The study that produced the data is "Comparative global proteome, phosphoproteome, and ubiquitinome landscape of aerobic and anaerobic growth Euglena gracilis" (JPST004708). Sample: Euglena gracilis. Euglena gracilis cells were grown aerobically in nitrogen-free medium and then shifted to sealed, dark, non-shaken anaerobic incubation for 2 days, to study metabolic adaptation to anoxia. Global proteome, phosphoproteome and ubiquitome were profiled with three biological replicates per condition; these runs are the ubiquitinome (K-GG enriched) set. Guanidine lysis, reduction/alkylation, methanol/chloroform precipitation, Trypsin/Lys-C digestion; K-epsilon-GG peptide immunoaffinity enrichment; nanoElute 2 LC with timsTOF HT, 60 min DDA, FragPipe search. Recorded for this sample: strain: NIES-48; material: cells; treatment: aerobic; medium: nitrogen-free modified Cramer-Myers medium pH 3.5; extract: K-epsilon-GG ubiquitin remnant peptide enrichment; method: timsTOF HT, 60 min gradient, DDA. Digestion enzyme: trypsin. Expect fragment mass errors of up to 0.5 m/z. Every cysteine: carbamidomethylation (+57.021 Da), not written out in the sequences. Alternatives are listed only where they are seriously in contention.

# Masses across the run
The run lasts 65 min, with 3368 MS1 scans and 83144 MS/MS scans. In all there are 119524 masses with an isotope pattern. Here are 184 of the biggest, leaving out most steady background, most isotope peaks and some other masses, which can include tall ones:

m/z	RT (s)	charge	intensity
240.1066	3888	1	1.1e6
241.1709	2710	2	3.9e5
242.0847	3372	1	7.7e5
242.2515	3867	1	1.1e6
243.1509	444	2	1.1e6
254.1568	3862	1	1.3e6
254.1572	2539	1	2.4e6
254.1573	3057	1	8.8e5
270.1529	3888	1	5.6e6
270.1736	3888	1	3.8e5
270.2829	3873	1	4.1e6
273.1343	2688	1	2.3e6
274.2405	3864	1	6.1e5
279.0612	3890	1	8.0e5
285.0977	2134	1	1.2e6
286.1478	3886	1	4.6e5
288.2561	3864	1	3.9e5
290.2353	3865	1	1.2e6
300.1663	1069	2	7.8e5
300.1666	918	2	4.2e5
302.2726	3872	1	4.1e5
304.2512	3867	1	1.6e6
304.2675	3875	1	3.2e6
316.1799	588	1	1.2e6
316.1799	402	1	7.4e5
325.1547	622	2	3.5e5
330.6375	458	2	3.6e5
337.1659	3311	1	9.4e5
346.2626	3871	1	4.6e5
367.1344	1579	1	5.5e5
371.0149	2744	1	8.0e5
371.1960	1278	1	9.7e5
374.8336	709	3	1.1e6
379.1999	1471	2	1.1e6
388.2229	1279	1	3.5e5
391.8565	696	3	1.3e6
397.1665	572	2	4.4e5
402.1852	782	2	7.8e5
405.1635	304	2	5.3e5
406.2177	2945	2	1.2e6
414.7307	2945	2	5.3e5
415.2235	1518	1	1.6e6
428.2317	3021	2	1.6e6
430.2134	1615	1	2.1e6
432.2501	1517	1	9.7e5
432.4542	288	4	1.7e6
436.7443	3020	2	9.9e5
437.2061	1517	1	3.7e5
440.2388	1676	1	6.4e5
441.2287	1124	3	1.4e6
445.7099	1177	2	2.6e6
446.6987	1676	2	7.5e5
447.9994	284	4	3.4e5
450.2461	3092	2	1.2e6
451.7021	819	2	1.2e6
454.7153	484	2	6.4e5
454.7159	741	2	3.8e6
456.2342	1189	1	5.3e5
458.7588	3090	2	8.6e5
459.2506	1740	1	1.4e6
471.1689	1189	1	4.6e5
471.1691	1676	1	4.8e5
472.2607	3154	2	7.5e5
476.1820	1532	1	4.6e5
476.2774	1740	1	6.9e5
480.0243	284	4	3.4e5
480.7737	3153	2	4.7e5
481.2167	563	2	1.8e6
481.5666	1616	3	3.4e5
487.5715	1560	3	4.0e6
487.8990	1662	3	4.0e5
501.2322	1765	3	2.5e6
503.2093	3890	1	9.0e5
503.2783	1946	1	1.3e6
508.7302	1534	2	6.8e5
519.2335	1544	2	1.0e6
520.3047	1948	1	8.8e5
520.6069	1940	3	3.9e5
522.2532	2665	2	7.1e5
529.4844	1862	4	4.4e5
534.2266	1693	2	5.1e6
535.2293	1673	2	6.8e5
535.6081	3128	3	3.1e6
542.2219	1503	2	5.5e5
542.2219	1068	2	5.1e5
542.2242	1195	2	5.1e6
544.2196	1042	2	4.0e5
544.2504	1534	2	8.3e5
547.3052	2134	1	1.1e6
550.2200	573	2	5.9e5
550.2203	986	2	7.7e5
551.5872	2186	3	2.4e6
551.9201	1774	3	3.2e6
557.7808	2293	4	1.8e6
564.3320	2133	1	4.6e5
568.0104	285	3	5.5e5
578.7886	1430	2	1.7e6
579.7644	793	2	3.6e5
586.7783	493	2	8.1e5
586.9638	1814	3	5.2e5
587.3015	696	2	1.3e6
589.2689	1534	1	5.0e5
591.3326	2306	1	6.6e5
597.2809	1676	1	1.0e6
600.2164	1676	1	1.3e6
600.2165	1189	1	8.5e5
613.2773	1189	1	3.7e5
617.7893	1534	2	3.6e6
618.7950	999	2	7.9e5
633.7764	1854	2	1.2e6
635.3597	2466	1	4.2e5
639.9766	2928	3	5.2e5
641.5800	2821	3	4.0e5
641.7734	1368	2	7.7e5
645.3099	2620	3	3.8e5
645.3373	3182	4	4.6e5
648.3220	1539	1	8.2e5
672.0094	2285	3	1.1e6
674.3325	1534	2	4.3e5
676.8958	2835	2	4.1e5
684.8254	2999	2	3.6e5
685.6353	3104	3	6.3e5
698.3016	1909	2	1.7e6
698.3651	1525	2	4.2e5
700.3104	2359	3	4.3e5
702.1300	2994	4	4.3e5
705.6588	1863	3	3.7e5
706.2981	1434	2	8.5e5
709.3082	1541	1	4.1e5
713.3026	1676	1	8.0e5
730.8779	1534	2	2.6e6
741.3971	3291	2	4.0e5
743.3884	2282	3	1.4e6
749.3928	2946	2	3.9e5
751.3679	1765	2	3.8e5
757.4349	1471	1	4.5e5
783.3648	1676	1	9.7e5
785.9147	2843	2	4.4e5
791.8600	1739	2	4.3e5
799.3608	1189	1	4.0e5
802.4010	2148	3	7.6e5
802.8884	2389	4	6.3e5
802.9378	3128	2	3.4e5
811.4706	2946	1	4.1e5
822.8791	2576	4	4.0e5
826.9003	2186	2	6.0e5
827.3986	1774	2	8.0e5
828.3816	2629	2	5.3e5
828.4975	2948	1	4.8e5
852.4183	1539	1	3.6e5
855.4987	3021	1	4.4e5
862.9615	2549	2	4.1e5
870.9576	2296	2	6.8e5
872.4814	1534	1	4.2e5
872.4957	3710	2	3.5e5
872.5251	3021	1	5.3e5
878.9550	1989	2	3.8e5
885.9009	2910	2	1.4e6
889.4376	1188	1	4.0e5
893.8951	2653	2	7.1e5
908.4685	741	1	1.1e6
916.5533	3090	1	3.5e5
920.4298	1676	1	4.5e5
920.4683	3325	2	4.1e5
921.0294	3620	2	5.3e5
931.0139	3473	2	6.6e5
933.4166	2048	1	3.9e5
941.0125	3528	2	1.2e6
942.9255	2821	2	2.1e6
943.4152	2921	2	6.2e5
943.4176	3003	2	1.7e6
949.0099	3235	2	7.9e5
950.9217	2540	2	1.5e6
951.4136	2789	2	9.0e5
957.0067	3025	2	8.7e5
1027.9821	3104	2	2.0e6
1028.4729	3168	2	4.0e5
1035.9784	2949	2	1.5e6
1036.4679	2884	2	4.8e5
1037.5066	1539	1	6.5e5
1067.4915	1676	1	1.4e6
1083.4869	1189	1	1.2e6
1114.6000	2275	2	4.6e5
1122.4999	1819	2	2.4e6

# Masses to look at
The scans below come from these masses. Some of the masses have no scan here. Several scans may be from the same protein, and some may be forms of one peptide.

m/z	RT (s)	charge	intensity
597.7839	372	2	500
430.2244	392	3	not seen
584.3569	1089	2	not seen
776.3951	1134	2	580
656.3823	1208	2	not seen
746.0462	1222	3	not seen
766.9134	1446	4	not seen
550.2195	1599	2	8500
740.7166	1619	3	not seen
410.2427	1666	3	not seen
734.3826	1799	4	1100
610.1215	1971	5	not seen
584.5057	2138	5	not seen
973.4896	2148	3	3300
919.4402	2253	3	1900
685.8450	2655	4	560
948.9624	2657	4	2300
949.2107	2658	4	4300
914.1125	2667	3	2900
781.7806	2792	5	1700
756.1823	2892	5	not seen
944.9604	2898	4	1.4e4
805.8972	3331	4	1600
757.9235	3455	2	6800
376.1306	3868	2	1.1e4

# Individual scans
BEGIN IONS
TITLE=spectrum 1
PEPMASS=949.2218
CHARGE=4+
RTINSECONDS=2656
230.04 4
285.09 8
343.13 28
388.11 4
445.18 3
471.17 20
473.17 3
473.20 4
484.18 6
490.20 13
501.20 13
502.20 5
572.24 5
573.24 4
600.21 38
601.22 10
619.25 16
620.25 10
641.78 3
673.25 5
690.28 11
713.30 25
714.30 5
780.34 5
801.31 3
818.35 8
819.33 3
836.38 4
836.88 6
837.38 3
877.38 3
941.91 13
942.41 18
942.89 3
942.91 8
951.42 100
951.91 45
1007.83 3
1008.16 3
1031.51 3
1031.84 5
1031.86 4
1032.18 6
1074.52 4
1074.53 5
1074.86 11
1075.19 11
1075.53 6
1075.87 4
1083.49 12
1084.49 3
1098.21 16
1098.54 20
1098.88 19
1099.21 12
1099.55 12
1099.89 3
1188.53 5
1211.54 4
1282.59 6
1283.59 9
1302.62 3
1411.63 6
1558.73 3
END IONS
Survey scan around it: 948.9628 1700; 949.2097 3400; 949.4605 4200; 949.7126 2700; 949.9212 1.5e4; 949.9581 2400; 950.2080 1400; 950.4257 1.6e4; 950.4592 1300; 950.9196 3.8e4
Peak labels:
600.21 y5
471.17 y8²⁺
1211.54 y10
1074.86 y28³⁺
1098.54 y29³⁺
388.11 b4
501.20 b5
572.24 b6
713.30 b14²⁺
1075.53 b20²⁺
951.42 b26³⁺
484.18 b5-NH3
473.20 a5
673.25 a7
1283.59 a13 or b24-NH3²⁺
502.20 b5 isotope
601.22 y5 isotope
Call: SDANLAEADIIVVNGHEIKCIM(ox)ATRNPEDLPWGK at M+1
Assignment confidence: 20%
Close rivals: SDANLAEADIIVVN(deam)GHEIKCIM(ox)ATRNPEDLPWGK 10%; SDANLAEADIIVVNGHEIKCIM(ox)ATRN(deam)PEDLPWGK 5%
Either deamidation, or the instrument picked a heavier isotope.
From: Glyceraldehyde-3-phosphate dehydrogenase (gapC, Q43311, Euglena gracilis), if the peptide is right

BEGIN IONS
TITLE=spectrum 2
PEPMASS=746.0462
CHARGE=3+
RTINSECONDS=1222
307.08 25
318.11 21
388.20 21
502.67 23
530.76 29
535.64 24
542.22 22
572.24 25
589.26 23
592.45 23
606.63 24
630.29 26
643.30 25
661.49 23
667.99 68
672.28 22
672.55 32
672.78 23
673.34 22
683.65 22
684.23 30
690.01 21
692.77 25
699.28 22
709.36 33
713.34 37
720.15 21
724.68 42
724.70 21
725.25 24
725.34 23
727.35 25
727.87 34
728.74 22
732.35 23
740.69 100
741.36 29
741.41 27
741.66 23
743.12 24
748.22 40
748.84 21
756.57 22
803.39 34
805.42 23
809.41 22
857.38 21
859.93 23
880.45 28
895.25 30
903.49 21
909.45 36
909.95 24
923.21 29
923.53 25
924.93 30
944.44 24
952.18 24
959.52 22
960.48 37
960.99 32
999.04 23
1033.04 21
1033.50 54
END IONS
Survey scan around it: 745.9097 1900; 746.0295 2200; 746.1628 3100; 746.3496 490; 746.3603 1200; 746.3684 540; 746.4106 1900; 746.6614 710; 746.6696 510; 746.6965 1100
Peak labels:
388.20 y4
959.52 y9
530.76 y10²⁺
909.45 y17²⁺
960.48 y18²⁺
1033.50 y19²⁺
318.11 b3
924.93 b17²⁺
Call: GLM(ox)TTIHAYTATQKTVDGPSK
Assignment confidence: 90%
From: Glyceraldehyde-3-phosphate dehydrogenase (gapC, Q43311, Euglena gracilis)

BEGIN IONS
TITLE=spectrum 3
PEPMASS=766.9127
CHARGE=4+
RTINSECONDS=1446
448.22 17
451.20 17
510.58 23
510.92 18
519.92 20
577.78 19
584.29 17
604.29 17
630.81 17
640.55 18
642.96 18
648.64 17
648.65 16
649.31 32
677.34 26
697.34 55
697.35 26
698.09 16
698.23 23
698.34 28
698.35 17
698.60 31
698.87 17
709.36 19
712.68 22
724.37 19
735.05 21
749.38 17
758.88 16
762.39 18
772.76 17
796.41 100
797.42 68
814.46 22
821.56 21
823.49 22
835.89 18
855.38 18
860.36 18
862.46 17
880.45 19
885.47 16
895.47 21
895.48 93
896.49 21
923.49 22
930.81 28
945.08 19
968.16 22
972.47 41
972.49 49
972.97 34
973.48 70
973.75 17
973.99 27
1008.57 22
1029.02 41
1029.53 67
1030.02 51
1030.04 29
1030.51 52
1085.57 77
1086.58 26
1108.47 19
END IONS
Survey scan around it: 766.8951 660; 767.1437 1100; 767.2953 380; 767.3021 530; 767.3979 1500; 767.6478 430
Peak labels:
697.34 y6
796.41 y7
895.48 y8
1008.57 y9
972.49 b18²⁺
1029.53 b19²⁺
1085.57 b20²⁺
973.48 y27³⁺ or b27³⁺
896.49 y8 isotope
Call: FKHTVSTKKSDANLAEADIIVVNGHEIK
Assignment confidence: 90%
From: Glyceraldehyde-3-phosphate dehydrogenase (gapC, Q43311, Euglena gracilis)

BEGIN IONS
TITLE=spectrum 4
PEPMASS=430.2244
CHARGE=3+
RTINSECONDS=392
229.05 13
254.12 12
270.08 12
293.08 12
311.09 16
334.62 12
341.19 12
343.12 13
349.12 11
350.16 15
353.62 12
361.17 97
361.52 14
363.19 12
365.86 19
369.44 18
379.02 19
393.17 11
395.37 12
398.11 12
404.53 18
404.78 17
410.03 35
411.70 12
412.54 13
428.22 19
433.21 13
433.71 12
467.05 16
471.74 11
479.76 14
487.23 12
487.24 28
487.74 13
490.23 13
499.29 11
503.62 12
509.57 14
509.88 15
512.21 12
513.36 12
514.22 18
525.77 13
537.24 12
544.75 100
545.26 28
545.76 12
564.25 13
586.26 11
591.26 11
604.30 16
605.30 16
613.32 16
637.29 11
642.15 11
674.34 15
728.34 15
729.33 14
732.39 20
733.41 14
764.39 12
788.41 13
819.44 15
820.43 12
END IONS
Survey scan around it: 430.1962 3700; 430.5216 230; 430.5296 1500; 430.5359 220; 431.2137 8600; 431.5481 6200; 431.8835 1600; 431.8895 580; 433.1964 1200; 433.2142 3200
Peak labels:
361.17 y2
604.30 y4
732.39 y5
819.44 y6
410.03 y6²⁺
487.24 y8²⁺
544.75 y9²⁺
343.12 b7²⁺ or y2-H2O
Call: TVDGPSKKDWR
Assignment confidence: 70%
From: Glyceraldehyde-3-phosphate dehydrogenase (gapC, Q43311, Euglena gracilis), if the peptide is right

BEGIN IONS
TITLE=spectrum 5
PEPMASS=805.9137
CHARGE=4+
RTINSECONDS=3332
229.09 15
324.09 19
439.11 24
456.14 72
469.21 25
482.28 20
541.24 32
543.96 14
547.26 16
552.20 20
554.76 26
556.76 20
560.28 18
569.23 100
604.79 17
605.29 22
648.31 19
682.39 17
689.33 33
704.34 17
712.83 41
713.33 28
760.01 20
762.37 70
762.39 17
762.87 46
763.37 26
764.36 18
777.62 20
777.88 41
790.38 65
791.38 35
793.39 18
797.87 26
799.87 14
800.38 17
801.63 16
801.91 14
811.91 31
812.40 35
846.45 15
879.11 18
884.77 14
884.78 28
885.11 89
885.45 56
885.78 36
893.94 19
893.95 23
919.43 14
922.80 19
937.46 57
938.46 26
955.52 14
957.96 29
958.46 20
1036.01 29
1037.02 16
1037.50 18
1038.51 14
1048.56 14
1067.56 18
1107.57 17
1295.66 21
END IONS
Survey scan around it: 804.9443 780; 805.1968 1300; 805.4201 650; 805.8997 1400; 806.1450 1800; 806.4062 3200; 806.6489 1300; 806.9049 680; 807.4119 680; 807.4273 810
Peak labels:
560.28 y5
689.33 y6
790.38 y7
937.46 y8
469.21 y8²⁺
1107.57 y10
1295.66 y12
712.83 y13²⁺
762.37 y14²⁺
812.40 y15²⁺
893.95 y16²⁺
957.96 y17²⁺
1036.01 y19²⁺
885.11 y24³⁺
922.80 y25³⁺
456.14 b4
569.23 b5
1037.50 b9
800.38 b14²⁺
229.09 y2-NH3
919.43 y8-H2O
324.09 b3-NH3
439.11 b4-NH3
552.20 b5-NH3
1048.56 b19-H2O²⁺
604.79 y11²⁺ or b11²⁺
648.31 b6-H2O or y12²⁺
801.63 prec-H2O⁴⁺
791.38 y7 isotope
938.46 y8 isotope
1038.51 b9 isotope
Call: NPEDLPWGKLGVEYVVESTGLFTEADKAR
Assignment confidence: 99%
From: Glyceraldehyde-3-phosphate dehydrogenase (gapC, Q43311, Euglena gracilis)

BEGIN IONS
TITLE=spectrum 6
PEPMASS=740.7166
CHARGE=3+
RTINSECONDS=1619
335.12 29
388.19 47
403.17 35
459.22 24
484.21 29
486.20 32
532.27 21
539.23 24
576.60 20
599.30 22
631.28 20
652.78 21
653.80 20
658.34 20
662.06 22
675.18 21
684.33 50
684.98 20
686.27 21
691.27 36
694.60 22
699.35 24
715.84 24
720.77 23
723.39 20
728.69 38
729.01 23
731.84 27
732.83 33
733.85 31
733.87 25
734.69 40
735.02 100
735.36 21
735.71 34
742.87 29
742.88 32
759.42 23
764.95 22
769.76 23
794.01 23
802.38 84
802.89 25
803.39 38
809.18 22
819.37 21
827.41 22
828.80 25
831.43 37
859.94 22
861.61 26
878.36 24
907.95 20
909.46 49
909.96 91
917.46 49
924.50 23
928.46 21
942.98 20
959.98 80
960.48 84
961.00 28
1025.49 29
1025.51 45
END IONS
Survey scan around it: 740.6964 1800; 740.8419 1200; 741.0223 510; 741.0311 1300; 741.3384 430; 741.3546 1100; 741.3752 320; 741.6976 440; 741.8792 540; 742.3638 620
Peak labels:
388.19 y4
831.43 y8
802.38 y15²⁺
909.96 y17²⁺
959.98 y18²⁺
1025.51 y19²⁺
684.33 y19³⁺
403.17 b4
631.28 b12²⁺
759.42 b14²⁺
917.46 b17²⁺
599.30 b6-H2O
735.02 prec-H2O³⁺
Call: GLMTTIHAYTATQKTVDGPSK
Assignment confidence: 90%
From: Glyceraldehyde-3-phosphate dehydrogenase (gapC, Q43311, Euglena gracilis)

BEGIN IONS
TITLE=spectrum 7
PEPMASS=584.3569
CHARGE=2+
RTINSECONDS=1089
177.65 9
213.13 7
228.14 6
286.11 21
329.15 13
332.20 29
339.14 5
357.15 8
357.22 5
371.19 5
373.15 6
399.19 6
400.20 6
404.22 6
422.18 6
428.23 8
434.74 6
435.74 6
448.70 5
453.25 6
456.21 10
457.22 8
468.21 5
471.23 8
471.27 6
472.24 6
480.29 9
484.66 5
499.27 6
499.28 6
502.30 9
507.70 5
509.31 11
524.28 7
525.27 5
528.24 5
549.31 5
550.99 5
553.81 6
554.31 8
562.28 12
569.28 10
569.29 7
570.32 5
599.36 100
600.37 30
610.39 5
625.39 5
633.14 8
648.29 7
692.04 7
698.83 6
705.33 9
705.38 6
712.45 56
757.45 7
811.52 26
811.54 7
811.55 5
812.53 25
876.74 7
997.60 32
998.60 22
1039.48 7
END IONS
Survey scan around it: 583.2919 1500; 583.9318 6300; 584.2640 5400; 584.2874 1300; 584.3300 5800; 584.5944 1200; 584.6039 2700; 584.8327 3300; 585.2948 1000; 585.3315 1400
Peak labels:
332.20 y3
502.30 y5
599.36 y6
712.45 y7
811.52 y8
471.23 y9²⁺
997.60 y10
499.27 y10²⁺
228.14 b3
357.15 b4
456.21 b5
569.28 b6
339.14 b4-H2O
648.29 b7-H2O
329.15 a4
428.23 a5
600.37 y6 isotope
998.60 y10 isotope
Call: AVGEVLPAVKGK
Assignment confidence: 99%
From: Glyceraldehyde-3-phosphate dehydrogenase (gapC, Q43311, Euglena gracilis)

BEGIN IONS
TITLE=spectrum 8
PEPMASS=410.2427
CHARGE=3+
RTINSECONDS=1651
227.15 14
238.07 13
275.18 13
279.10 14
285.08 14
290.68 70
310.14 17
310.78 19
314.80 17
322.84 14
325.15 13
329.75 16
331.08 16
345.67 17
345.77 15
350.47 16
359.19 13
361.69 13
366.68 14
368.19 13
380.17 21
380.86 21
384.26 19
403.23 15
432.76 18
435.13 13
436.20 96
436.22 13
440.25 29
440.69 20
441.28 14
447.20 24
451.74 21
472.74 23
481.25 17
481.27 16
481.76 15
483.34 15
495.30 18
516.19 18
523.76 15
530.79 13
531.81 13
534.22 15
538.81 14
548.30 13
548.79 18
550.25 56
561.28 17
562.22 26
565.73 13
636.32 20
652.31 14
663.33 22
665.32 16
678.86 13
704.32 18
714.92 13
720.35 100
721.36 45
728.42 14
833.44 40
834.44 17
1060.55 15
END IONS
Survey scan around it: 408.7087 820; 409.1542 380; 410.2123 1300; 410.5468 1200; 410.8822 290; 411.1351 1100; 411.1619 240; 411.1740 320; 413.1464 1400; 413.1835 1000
Peak labels:
436.20 y4
550.25 y5
663.33 y6
720.35 y7
833.44 y8
481.25 y9²⁺
1060.55 y10
530.79 y10²⁺
548.30 b6-H2O
721.36 y7 isotope
834.44 y8 isotope
Call: APVKIGINGFGR
Assignment confidence: 99%
From: Glyceraldehyde-3-phosphate dehydrogenase (gapC, Q43311, Euglena gracilis)

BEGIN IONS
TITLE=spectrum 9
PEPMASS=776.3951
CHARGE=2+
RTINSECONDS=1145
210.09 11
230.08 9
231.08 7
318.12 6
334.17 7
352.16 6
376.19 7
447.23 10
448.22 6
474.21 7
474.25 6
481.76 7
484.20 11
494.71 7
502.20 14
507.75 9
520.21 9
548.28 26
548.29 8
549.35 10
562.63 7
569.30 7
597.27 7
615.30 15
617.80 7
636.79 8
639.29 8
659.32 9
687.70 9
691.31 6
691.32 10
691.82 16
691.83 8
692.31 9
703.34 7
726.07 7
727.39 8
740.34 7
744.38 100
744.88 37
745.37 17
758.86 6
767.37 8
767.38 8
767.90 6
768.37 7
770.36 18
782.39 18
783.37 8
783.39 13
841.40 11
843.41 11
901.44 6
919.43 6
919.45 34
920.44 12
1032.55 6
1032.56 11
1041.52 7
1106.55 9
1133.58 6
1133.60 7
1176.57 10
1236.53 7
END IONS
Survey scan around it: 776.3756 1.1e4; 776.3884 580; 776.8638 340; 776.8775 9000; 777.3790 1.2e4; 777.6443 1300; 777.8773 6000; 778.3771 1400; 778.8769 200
Peak labels:
376.19 y3
447.23 y4
548.28 y5
782.39 y7
919.45 y8
1032.56 y9
1133.60 y10
617.80 y11²⁺
691.82 y12²⁺
318.12 b3
520.21 b5
770.36 b7
841.40 b8
1176.57 b11
639.29 b12²⁺
703.34 b13²⁺
901.44 y8-H2O
507.75 y9-H2O²⁺
502.20 b5-H2O
615.30 b6-H2O
767.38 prec-H2O²⁺
783.37 y7 isotope
920.44 y8 isotope
Call: GLM(ox)TTIHAYTATQK
Assignment confidence: 99%
From: Glyceraldehyde-3-phosphate dehydrogenase (gapC, Q43311, Euglena gracilis)

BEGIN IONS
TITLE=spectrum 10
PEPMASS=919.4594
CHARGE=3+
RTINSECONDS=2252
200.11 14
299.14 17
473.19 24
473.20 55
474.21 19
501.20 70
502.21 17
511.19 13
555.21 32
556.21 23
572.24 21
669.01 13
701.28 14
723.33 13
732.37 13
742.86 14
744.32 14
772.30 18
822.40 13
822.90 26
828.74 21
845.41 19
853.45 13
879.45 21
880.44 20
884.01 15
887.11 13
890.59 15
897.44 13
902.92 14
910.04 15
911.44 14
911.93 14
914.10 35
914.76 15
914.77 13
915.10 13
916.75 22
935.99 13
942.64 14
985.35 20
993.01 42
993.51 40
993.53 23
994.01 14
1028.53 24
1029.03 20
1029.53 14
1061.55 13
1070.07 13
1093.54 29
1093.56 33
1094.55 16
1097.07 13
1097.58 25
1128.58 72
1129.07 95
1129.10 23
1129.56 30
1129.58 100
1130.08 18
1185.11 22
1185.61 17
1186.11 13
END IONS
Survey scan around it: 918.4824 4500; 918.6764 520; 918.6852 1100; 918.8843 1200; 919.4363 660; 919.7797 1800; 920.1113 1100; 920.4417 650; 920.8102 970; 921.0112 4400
Peak labels:
822.40 y14²⁺
879.45 y15²⁺
935.99 y16²⁺
993.01 y17²⁺
1028.53 y18²⁺
1093.54 y19²⁺
1129.07 y20²⁺
1185.11 y21²⁺
828.74 y22³⁺
501.20 b5
572.24 b6
701.28 b7
772.30 b8
555.21 b6-NH3
502.21 b5 isotope
Call: SDANLAEADIIVVNGHEIKCIM(ox)ATR
Assignment confidence: 90%
From: Glyceraldehyde-3-phosphate dehydrogenase (gapC, Q43311, Euglena gracilis)

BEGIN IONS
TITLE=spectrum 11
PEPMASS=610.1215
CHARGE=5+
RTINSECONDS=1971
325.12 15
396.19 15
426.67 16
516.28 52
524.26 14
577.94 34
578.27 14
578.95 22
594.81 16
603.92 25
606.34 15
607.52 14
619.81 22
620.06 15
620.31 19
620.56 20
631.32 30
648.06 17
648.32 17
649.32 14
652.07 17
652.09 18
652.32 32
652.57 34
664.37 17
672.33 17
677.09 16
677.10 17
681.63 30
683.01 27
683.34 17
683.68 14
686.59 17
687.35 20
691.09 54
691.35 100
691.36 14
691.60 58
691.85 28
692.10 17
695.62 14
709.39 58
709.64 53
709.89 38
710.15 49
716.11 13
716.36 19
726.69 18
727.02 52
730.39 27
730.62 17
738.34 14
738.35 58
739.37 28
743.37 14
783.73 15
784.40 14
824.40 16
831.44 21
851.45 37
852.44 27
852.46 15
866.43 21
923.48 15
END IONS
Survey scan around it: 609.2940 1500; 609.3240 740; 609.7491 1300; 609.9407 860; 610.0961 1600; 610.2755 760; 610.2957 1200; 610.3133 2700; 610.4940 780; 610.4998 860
Peak labels:
516.28 y5
631.32 y6
730.39 y7
831.44 y8
866.43 y16²⁺
325.12 b4-H2O
738.35 b8-H2O
851.45 b9-H2O
727.02 b14²⁺ or y20³⁺
739.37 b8-H2O isotope
Call: EGVGVEKGLMTTIHAYTATQKTVDGPSKK
Assignment confidence: 90%
From: Glyceraldehyde-3-phosphate dehydrogenase (gapC, Q43311, Euglena gracilis)

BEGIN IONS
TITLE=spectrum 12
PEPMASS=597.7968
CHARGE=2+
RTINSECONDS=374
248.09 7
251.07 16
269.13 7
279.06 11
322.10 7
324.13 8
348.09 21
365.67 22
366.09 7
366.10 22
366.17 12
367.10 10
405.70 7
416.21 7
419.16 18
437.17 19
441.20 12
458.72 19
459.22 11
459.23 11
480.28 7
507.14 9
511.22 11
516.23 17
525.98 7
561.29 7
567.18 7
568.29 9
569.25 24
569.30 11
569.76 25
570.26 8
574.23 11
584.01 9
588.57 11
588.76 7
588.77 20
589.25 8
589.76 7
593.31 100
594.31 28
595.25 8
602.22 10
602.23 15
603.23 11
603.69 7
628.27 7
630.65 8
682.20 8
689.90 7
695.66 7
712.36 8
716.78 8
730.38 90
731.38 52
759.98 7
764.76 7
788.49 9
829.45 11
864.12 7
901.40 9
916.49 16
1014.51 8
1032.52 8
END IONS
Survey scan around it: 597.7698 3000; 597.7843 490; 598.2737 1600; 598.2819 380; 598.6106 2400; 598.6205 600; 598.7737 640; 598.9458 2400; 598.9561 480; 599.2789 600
Peak labels:
593.31 y4
730.38 y5
365.67 y5²⁺
829.45 y6
916.49 y7
458.72 y7²⁺
279.06 b2
366.10 b3
602.23 b5
901.40 b7
712.36 y5-H2O
1014.51 y8-NH3
348.09 b3-H2O
251.07 a2
437.17 a4
574.23 a5
588.77 prec-H2O²⁺
594.31 y4 isotope
731.38 y5 isotope
Call: YDSVHGK(gg)FK
Assignment confidence: 98%
From: Glyceraldehyde-3-phosphate dehydrogenase (gapC, Q43311, Euglena gracilis)

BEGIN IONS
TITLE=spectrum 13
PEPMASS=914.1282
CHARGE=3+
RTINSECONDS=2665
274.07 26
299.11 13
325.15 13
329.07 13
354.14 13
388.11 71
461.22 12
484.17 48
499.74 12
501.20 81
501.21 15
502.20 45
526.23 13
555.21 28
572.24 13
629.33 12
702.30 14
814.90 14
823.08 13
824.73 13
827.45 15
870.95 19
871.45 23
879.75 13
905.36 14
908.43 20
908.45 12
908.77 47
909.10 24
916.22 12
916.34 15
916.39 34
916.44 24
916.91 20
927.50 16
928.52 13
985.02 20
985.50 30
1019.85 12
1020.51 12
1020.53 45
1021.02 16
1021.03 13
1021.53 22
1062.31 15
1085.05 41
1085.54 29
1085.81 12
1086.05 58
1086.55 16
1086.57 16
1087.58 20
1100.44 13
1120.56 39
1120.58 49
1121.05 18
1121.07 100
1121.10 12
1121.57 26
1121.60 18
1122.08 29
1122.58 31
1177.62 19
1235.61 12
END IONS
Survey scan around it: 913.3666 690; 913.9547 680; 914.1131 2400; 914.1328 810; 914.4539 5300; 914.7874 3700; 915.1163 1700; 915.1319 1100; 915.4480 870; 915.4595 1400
Compared with scan 10, the neutral mass is about 15.99 Da lighter. Recurring here: that scan's b5 and b6. Shifted by that mass, divided by the ion's charge: scan 10's y15²⁺ to 871.45, y16²⁺ to 927.50, y17²⁺ to 985.50, y18²⁺ to 1020.53, y19²⁺ to 1085.05.
Peak labels:
1121.57 y9
814.90 y14²⁺
871.45 y15²⁺
927.50 y16²⁺
985.50 y17²⁺
1020.53 y18²⁺
1085.05 y19²⁺
1121.07 y20²⁺
1177.62 y21²⁺
274.07 b3
388.11 b4
501.20 b5
572.24 b6
461.22 y4-NH3
484.17 b5-NH3
555.21 b6-NH3
908.43 prec-H2O³⁺
Call: SDANLAEADIIVVNGHEIKCIMATR
Assignment confidence: 99%
From: Glyceraldehyde-3-phosphate dehydrogenase (gapC, Q43311, Euglena gracilis)

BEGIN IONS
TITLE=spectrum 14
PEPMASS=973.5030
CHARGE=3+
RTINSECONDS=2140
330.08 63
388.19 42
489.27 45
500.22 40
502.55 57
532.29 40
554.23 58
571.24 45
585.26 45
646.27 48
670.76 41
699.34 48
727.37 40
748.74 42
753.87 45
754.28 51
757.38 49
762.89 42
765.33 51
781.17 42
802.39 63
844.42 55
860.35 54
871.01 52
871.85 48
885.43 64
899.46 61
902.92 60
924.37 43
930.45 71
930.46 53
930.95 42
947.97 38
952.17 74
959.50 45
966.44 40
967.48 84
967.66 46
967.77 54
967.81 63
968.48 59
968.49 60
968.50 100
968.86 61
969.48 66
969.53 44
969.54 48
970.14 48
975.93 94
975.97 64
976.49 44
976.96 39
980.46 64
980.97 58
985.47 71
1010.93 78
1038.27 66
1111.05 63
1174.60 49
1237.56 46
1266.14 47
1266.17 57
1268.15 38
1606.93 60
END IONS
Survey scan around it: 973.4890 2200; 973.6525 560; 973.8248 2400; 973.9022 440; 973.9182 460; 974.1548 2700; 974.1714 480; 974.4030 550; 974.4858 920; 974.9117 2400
Relative to scan 6, this peptide measures about 698.36 Da heavier. Recurring here: scan 6's y4 and y15²⁺. Shifted by that mass, divided by the ion's charge: that scan's b12²⁺ to 980.46 (b19²⁺ here), b17²⁺ to 1266.17 (b24²⁺ here).
Peak labels:
388.19 y4
959.50 y9
802.39 y15²⁺
1111.05 y21²⁺
1174.60 y22²⁺
571.24 b6
699.34 b7
727.37 b14²⁺
762.89 b15²⁺
980.46 b19²⁺
1266.17 b24²⁺
844.42 b16²⁺ or b24³⁺
930.45 b18²⁺ or y27³⁺
967.48 prec-H2O³⁺
Call: EGVGVEKGLMTTIHAYTATQKTVDGPSK
Assignment confidence: 90%
From: Glyceraldehyde-3-phosphate dehydrogenase (gapC, Q43311, Euglena gracilis)

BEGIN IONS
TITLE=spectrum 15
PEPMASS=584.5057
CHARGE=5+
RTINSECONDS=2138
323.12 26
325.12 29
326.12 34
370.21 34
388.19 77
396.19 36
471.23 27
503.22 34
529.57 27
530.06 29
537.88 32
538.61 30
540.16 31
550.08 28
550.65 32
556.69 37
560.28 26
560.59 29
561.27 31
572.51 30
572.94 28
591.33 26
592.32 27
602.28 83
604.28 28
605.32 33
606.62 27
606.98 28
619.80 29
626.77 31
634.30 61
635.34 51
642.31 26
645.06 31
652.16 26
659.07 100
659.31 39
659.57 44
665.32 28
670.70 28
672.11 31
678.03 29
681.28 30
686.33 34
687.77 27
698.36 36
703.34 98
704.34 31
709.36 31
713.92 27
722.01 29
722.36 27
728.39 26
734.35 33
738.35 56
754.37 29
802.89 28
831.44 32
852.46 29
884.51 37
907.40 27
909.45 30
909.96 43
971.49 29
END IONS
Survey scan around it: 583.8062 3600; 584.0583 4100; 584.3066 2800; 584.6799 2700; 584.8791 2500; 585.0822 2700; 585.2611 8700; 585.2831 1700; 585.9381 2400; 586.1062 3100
Against scan 11, the neutral mass is about 128.08 Da lighter. Shifted by that mass, divided by the ion's charge: that scan's y5 to 388.19 (y4 here), y6 to 503.22 (y5 here), y7 to 602.28 (y6 here), y8 to 703.34 (y7 here), y16²⁺ to 802.89 (y15²⁺ here).
Peak labels:
388.19 y4
503.22 y5
602.28 y6
703.34 y7
831.44 y8
734.35 y14²⁺
802.89 y15²⁺
909.96 y17²⁺
722.01 y20³⁺
325.12 b4-H2O
681.28 b7-H2O
738.35 b8-H2O
852.46 b9-NH3
971.49 b19-H2O²⁺
728.39 a8
704.34 y7 isotope
Call: EGVGVEKGLMTTIHAYTATQKTVDGPSK
Assignment confidence: 90%
From: Glyceraldehyde-3-phosphate dehydrogenase (gapC, Q43311, Euglena gracilis)

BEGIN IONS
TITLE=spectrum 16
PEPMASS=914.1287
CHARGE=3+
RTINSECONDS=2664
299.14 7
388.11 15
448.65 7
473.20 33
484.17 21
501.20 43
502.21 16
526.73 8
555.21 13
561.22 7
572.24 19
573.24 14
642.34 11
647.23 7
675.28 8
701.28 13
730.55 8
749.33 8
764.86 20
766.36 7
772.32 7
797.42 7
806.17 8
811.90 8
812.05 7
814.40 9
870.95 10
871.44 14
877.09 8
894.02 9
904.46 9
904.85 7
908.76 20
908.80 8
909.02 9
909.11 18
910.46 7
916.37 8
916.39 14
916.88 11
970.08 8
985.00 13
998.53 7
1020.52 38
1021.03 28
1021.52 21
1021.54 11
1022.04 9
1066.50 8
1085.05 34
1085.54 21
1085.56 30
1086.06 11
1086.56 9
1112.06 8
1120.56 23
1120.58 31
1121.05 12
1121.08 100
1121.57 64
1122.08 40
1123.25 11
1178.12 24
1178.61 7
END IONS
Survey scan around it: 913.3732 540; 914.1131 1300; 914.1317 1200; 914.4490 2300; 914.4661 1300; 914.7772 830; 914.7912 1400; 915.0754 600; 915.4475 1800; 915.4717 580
Same precursor as scan 13 and at about the same time. Shared peaks include scan 13's b5, b6, y9, y15²⁺, y17²⁺, y18²⁺, y19²⁺ and y20²⁺.
Peak labels:
1121.57 y9
561.22 y9²⁺
764.86 y13²⁺
814.40 y14²⁺
871.44 y15²⁺
985.00 y17²⁺
1020.52 y18²⁺
1085.05 y19²⁺
1121.08 y20²⁺
388.11 b4
501.20 b5
572.24 b6
701.28 b7
772.32 b8
484.17 b5-NH3
555.21 b6-NH3
647.23 b13-H2O²⁺
1066.50 b20-H2O²⁺
473.20 a5
502.21 b5 isotope
Call: SDANLAEADIIVVNGHEIKCIMATR
Assignment confidence: 90%
From: Glyceraldehyde-3-phosphate dehydrogenase (gapC, Q43311, Euglena gracilis)

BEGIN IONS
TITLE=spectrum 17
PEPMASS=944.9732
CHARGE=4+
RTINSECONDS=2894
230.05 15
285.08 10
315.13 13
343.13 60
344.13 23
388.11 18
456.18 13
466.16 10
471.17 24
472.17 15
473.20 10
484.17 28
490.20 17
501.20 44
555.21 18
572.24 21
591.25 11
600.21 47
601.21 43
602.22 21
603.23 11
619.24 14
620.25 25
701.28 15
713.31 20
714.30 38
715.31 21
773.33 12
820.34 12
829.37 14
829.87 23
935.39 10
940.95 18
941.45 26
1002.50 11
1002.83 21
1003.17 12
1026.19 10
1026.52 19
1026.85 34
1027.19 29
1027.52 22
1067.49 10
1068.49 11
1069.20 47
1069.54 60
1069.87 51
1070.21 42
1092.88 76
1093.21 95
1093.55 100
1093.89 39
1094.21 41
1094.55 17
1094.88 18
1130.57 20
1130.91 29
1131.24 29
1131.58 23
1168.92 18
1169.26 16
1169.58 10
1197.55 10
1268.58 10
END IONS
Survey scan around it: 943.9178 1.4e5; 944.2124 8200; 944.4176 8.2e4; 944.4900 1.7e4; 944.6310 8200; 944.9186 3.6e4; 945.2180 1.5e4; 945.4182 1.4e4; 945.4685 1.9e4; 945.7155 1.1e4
Against scan 16, the neutral mass is about 1036.50 Da heavier. Recurring here: scan 16's b4, b5, b6 and b7.
Peak labels:
600.21 y5
941.45 y8
471.17 y8²⁺
1002.83 y26³⁺
1026.52 y27³⁺
1069.54 y28³⁺
1093.21 y29³⁺
1168.92 y31³⁺
388.11 b4
501.20 b5
572.24 b6
701.28 b7
1197.55 b22²⁺
484.17 b5-NH3
555.21 b6-NH3
Call: SDANLAEADIIVVNGHEIKCIMATRNPEDLPWGK
Assignment confidence: 90%
From: Glyceraldehyde-3-phosphate dehydrogenase (gapC, Q43311, Euglena gracilis)

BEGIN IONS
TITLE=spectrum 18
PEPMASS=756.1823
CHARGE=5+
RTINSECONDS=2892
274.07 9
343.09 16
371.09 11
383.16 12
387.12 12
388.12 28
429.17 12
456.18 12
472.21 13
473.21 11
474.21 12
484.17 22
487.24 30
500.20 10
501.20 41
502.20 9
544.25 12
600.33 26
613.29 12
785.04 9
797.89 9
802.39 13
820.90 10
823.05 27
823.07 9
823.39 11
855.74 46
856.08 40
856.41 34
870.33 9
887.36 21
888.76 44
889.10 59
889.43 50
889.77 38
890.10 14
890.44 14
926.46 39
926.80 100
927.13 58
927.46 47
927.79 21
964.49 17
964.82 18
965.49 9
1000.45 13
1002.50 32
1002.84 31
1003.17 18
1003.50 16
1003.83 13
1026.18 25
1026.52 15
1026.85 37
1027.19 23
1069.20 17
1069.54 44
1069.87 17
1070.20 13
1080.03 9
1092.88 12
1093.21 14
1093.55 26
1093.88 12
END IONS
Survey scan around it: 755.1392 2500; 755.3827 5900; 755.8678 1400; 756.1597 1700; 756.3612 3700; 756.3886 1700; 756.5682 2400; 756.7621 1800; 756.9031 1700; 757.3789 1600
The same neutral mass as scan 17, at another charge and at about the same time. The peaks in common include that scan's b4, b5, y5, y26³⁺, y27³⁺, y28³⁺ and y29³⁺.
Peak labels:
487.24 y4
600.33 y5
1080.03 y18²⁺
785.04 y20³⁺
855.74 y22³⁺
889.10 y23³⁺
926.80 y24³⁺
964.49 y25³⁺
1002.50 y26³⁺
1026.52 y27³⁺
1069.54 y28³⁺
1093.21 y29³⁺
274.07 b3
388.12 b4
501.20 b5
887.36 b9
1000.45 b10
371.09 b4-NH3
484.17 b5-NH3
870.33 b9-NH3
502.20 b5 isotope
Call: SDANLAEADIIVVNGHEIKCIMATRNPEDLPWGK
Assignment confidence: 90%
From: Glyceraldehyde-3-phosphate dehydrogenase (gapC, Q43311, Euglena gracilis)

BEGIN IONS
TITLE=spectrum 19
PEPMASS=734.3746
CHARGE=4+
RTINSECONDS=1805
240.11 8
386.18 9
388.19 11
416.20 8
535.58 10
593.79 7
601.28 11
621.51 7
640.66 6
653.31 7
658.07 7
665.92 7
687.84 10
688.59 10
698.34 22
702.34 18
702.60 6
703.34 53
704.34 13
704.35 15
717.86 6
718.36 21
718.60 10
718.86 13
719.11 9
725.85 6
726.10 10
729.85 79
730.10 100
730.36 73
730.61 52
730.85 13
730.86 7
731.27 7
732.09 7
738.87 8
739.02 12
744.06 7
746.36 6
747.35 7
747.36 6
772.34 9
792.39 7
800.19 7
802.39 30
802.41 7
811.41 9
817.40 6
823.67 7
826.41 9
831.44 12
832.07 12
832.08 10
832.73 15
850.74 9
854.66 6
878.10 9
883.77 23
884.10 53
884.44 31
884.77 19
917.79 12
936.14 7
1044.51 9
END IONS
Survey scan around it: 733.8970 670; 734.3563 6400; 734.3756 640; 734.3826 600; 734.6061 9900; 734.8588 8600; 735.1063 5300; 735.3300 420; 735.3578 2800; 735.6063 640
Compared with scan 15, this peptide measures about 15.98 Da heavier. Shared peaks include scan 15's y4, y7 and y8.
Peak labels:
388.19 y4
703.34 y7
831.44 y8
416.20 y8²⁺
698.34 y13²⁺
802.39 y15²⁺
535.58 y15³⁺
832.07 y23³⁺
884.10 y25³⁺
702.34 b20³⁺
726.10 b14-H2O²⁺
730.10 prec-H2O⁴⁺
704.34 y7 isotope
Call: EGVGVEKGLM(ox)TTIHAYTATQKTVDGPSK
Assignment confidence: 90%
From: Glyceraldehyde-3-phosphate dehydrogenase (gapC, Q43311, Euglena gracilis)

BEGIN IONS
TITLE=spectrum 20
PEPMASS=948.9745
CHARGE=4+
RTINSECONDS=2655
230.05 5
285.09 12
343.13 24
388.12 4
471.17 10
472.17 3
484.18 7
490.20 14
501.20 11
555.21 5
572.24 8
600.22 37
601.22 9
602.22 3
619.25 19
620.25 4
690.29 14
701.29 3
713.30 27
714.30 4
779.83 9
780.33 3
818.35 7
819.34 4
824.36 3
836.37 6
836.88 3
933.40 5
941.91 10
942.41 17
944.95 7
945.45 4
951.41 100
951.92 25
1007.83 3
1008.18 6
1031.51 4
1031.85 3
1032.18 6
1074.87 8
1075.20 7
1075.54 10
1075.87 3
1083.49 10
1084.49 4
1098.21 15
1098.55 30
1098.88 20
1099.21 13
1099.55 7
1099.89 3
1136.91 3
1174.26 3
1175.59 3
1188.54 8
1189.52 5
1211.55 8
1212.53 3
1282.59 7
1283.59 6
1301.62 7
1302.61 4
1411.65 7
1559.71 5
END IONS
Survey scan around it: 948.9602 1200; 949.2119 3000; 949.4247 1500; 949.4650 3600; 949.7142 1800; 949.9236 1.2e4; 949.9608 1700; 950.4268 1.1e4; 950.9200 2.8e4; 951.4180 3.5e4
Against scan 18, this peptide measures about 15.99 Da heavier. Recurring here: scan 18's b4, b5 and y5. Shifted by that mass, divided by the ion's charge: scan 18's y28³⁺ to 1074.87, y29³⁺ to 1098.55.
Peak labels:
600.22 y5
471.17 y8²⁺
1211.55 y10
1074.87 y28³⁺
1098.55 y29³⁺
388.12 b4
501.20 b5
572.24 b6
701.29 b7
713.30 b14²⁺
1075.54 b20²⁺
951.41 b26³⁺
1175.59 y20-H2O²⁺
484.18 b5-NH3
555.21 b6-NH3
601.22 y5 isotope
Call: SDANLAEADIIVVNGHEIKCIM(ox)ATRNPEDLPWGK
Assignment confidence: 90%
From: Glyceraldehyde-3-phosphate dehydrogenase (gapC, Q43311, Euglena gracilis)

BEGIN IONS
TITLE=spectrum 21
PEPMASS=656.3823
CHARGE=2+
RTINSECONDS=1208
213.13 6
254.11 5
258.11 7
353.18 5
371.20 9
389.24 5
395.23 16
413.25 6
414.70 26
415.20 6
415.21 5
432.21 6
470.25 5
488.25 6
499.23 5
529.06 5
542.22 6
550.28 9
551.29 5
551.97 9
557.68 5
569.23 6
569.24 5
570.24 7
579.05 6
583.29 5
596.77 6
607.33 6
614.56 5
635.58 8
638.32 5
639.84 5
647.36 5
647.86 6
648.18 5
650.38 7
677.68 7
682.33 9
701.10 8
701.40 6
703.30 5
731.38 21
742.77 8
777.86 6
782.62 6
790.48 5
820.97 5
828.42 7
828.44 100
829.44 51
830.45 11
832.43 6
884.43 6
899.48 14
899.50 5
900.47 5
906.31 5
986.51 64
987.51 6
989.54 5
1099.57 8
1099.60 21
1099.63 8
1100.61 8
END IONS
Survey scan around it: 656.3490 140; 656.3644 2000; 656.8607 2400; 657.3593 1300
Peak labels:
432.21 y4
731.38 y6
828.44 y7
414.70 y7²⁺
899.48 y8
986.51 y9
1099.60 y10
550.28 y10²⁺
213.13 b2
413.25 b4
638.32 b7
395.23 b4-H2O
647.36 prec-H2O²⁺
829.44 y7 isotope
987.51 y9 isotope
Call: VIISAPGK(gg)GDLK
Assignment confidence: 98%
From: Glyceraldehyde-3-phosphate dehydrogenase (gapC, Q43311, Euglena gracilis)

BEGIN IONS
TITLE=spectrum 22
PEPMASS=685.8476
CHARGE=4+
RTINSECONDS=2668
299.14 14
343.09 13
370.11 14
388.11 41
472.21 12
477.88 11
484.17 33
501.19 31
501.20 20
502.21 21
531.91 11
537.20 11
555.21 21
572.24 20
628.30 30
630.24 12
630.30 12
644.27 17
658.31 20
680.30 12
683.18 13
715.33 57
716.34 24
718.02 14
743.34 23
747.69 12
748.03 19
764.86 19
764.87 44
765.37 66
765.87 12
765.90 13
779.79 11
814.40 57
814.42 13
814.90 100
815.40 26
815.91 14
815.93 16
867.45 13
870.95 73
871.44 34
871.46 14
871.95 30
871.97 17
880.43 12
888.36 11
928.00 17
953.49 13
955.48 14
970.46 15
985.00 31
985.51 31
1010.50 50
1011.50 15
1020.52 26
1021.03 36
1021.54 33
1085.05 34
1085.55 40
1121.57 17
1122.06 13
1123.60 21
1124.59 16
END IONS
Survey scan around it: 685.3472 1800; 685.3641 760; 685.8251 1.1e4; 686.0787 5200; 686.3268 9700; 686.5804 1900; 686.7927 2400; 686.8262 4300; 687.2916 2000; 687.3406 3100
The same neutral mass as scan 13, at another charge and at about the same time. The peaks in common include that scan's b4, b5, b6, y9, y14²⁺ and y17²⁺.
Peak labels:
1121.57 y9
715.33 y12²⁺
765.37 y13²⁺
814.90 y14²⁺
870.95 y15²⁺
928.00 y16²⁺
985.51 y17²⁺
1021.03 y18²⁺
1085.55 y19²⁺
747.69 y20³⁺
388.11 b4
501.19 b5
572.24 b6
370.11 b4-H2O
555.21 b6-NH3
Call: SDANLAEADIIVVNGHEIKCIMATR
Assignment confidence: 99%
From: Glyceraldehyde-3-phosphate dehydrogenase (gapC, Q43311, Euglena gracilis)

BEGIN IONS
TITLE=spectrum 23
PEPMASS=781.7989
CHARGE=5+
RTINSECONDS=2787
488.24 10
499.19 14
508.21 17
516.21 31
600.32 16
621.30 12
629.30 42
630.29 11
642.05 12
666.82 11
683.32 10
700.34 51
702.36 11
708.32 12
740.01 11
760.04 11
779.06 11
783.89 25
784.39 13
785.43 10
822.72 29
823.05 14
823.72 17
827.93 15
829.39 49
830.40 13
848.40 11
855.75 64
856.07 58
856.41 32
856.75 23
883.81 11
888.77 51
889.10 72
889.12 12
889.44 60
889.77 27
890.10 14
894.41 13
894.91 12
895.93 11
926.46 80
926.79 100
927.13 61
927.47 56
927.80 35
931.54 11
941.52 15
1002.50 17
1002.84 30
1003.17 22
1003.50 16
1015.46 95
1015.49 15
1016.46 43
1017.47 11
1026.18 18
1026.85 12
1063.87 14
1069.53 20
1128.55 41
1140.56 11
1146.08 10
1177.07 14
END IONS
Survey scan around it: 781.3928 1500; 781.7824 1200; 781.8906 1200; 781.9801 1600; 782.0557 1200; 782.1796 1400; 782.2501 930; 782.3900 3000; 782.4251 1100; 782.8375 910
Compared with scan 18, the neutral mass is about 128.08 Da heavier. Shared peaks include that scan's y5, y22³⁺, y23³⁺, y24³⁺ and y26³⁺. Moved by the same mass: that scan's b4 to 516.21 (b5 here), b5 to 629.30 (b6 here), b9 to 1015.46 (b10 here), b10 to 1128.55 (b11 here).
Peak labels:
600.32 y5
941.52 y8
894.41 y15²⁺
1177.07 y20²⁺
855.75 y22³⁺
889.10 y23³⁺
926.79 y24³⁺
1002.84 y26³⁺
516.21 b5
629.30 b6
700.34 b7
829.39 b8
1015.46 b10
508.21 b10²⁺
1128.55 b11
621.30 b12²⁺
683.32 b7-NH3
488.24 a5
630.29 b6 isotope
830.40 b8 isotope
Call: KSDANLAEADIIVVNGHEIKCIMATRNPEDLPWGK
Assignment confidence: 99%
From: Glyceraldehyde-3-phosphate dehydrogenase (gapC, Q43311, Euglena gracilis)

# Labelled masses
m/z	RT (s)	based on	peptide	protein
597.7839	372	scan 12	YDSVHGK(gg)FK	gapC
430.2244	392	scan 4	TVDGPSKKDWR (uncertain)	gapC, if the peptide is right
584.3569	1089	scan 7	AVGEVLPAVKGK	gapC
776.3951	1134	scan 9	GLM(ox)TTIHAYTATQK	gapC
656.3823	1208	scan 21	VIISAPGK(gg)GDLK	gapC
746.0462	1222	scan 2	GLM(ox)TTIHAYTATQKTVDGPSK	gapC
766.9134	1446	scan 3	FKHTVSTKKSDANLAEADIIVVNGHEIK	gapC
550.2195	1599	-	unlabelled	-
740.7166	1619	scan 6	GLMTTIHAYTATQKTVDGPSK	gapC
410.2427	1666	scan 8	APVKIGINGFGR	gapC
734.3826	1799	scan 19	EGVGVEKGLM(ox)TTIHAYTATQKTVDGPSK	gapC
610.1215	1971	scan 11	EGVGVEKGLMTTIHAYTATQKTVDGPSKK	gapC
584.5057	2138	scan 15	EGVGVEKGLMTTIHAYTATQKTVDGPSK	gapC
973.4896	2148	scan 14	EGVGVEKGLMTTIHAYTATQKTVDGPSK	gapC
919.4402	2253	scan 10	SDANLAEADIIVVNGHEIKCIM(ox)ATR	gapC
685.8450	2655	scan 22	SDANLAEADIIVVNGHEIKCIMATR	gapC
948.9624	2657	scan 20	SDANLAEADIIVVNGHEIKCIM(ox)ATRNPEDLPWGK	gapC
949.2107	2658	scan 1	SDANLAEADIIVVNGHEIKCIM(ox)ATRNPEDLPWGK at M+1 (only a guess)	gapC, if the peptide is right
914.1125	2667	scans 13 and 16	SDANLAEADIIVVNGHEIKCIMATR	gapC
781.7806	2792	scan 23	KSDANLAEADIIVVNGHEIKCIMATRNPEDLPWGK	gapC
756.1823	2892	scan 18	SDANLAEADIIVVNGHEIKCIMATRNPEDLPWGK	gapC
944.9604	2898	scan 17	SDANLAEADIIVVNGHEIKCIMATRNPEDLPWGK	gapC
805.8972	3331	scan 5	NPEDLPWGKLGVEYVVESTGLFTEADKAR	gapC
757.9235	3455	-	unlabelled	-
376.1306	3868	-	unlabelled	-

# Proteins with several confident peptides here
- Scans 2, 3, 5, 6, 7, 8, 9, 10, 11, 12, 13, 14, 15, 16, 17, 18, 19, 20, 21, 22 and 23: 13 peptides of Glyceraldehyde-3-phosphate dehydrogenase (gapC, Q43311, Euglena gracilis). These scans cover residues 2-13, 53-122, 132-143, 181-209 and 231-242 of its 353 residues. Scans 1 and 4 may belong here too.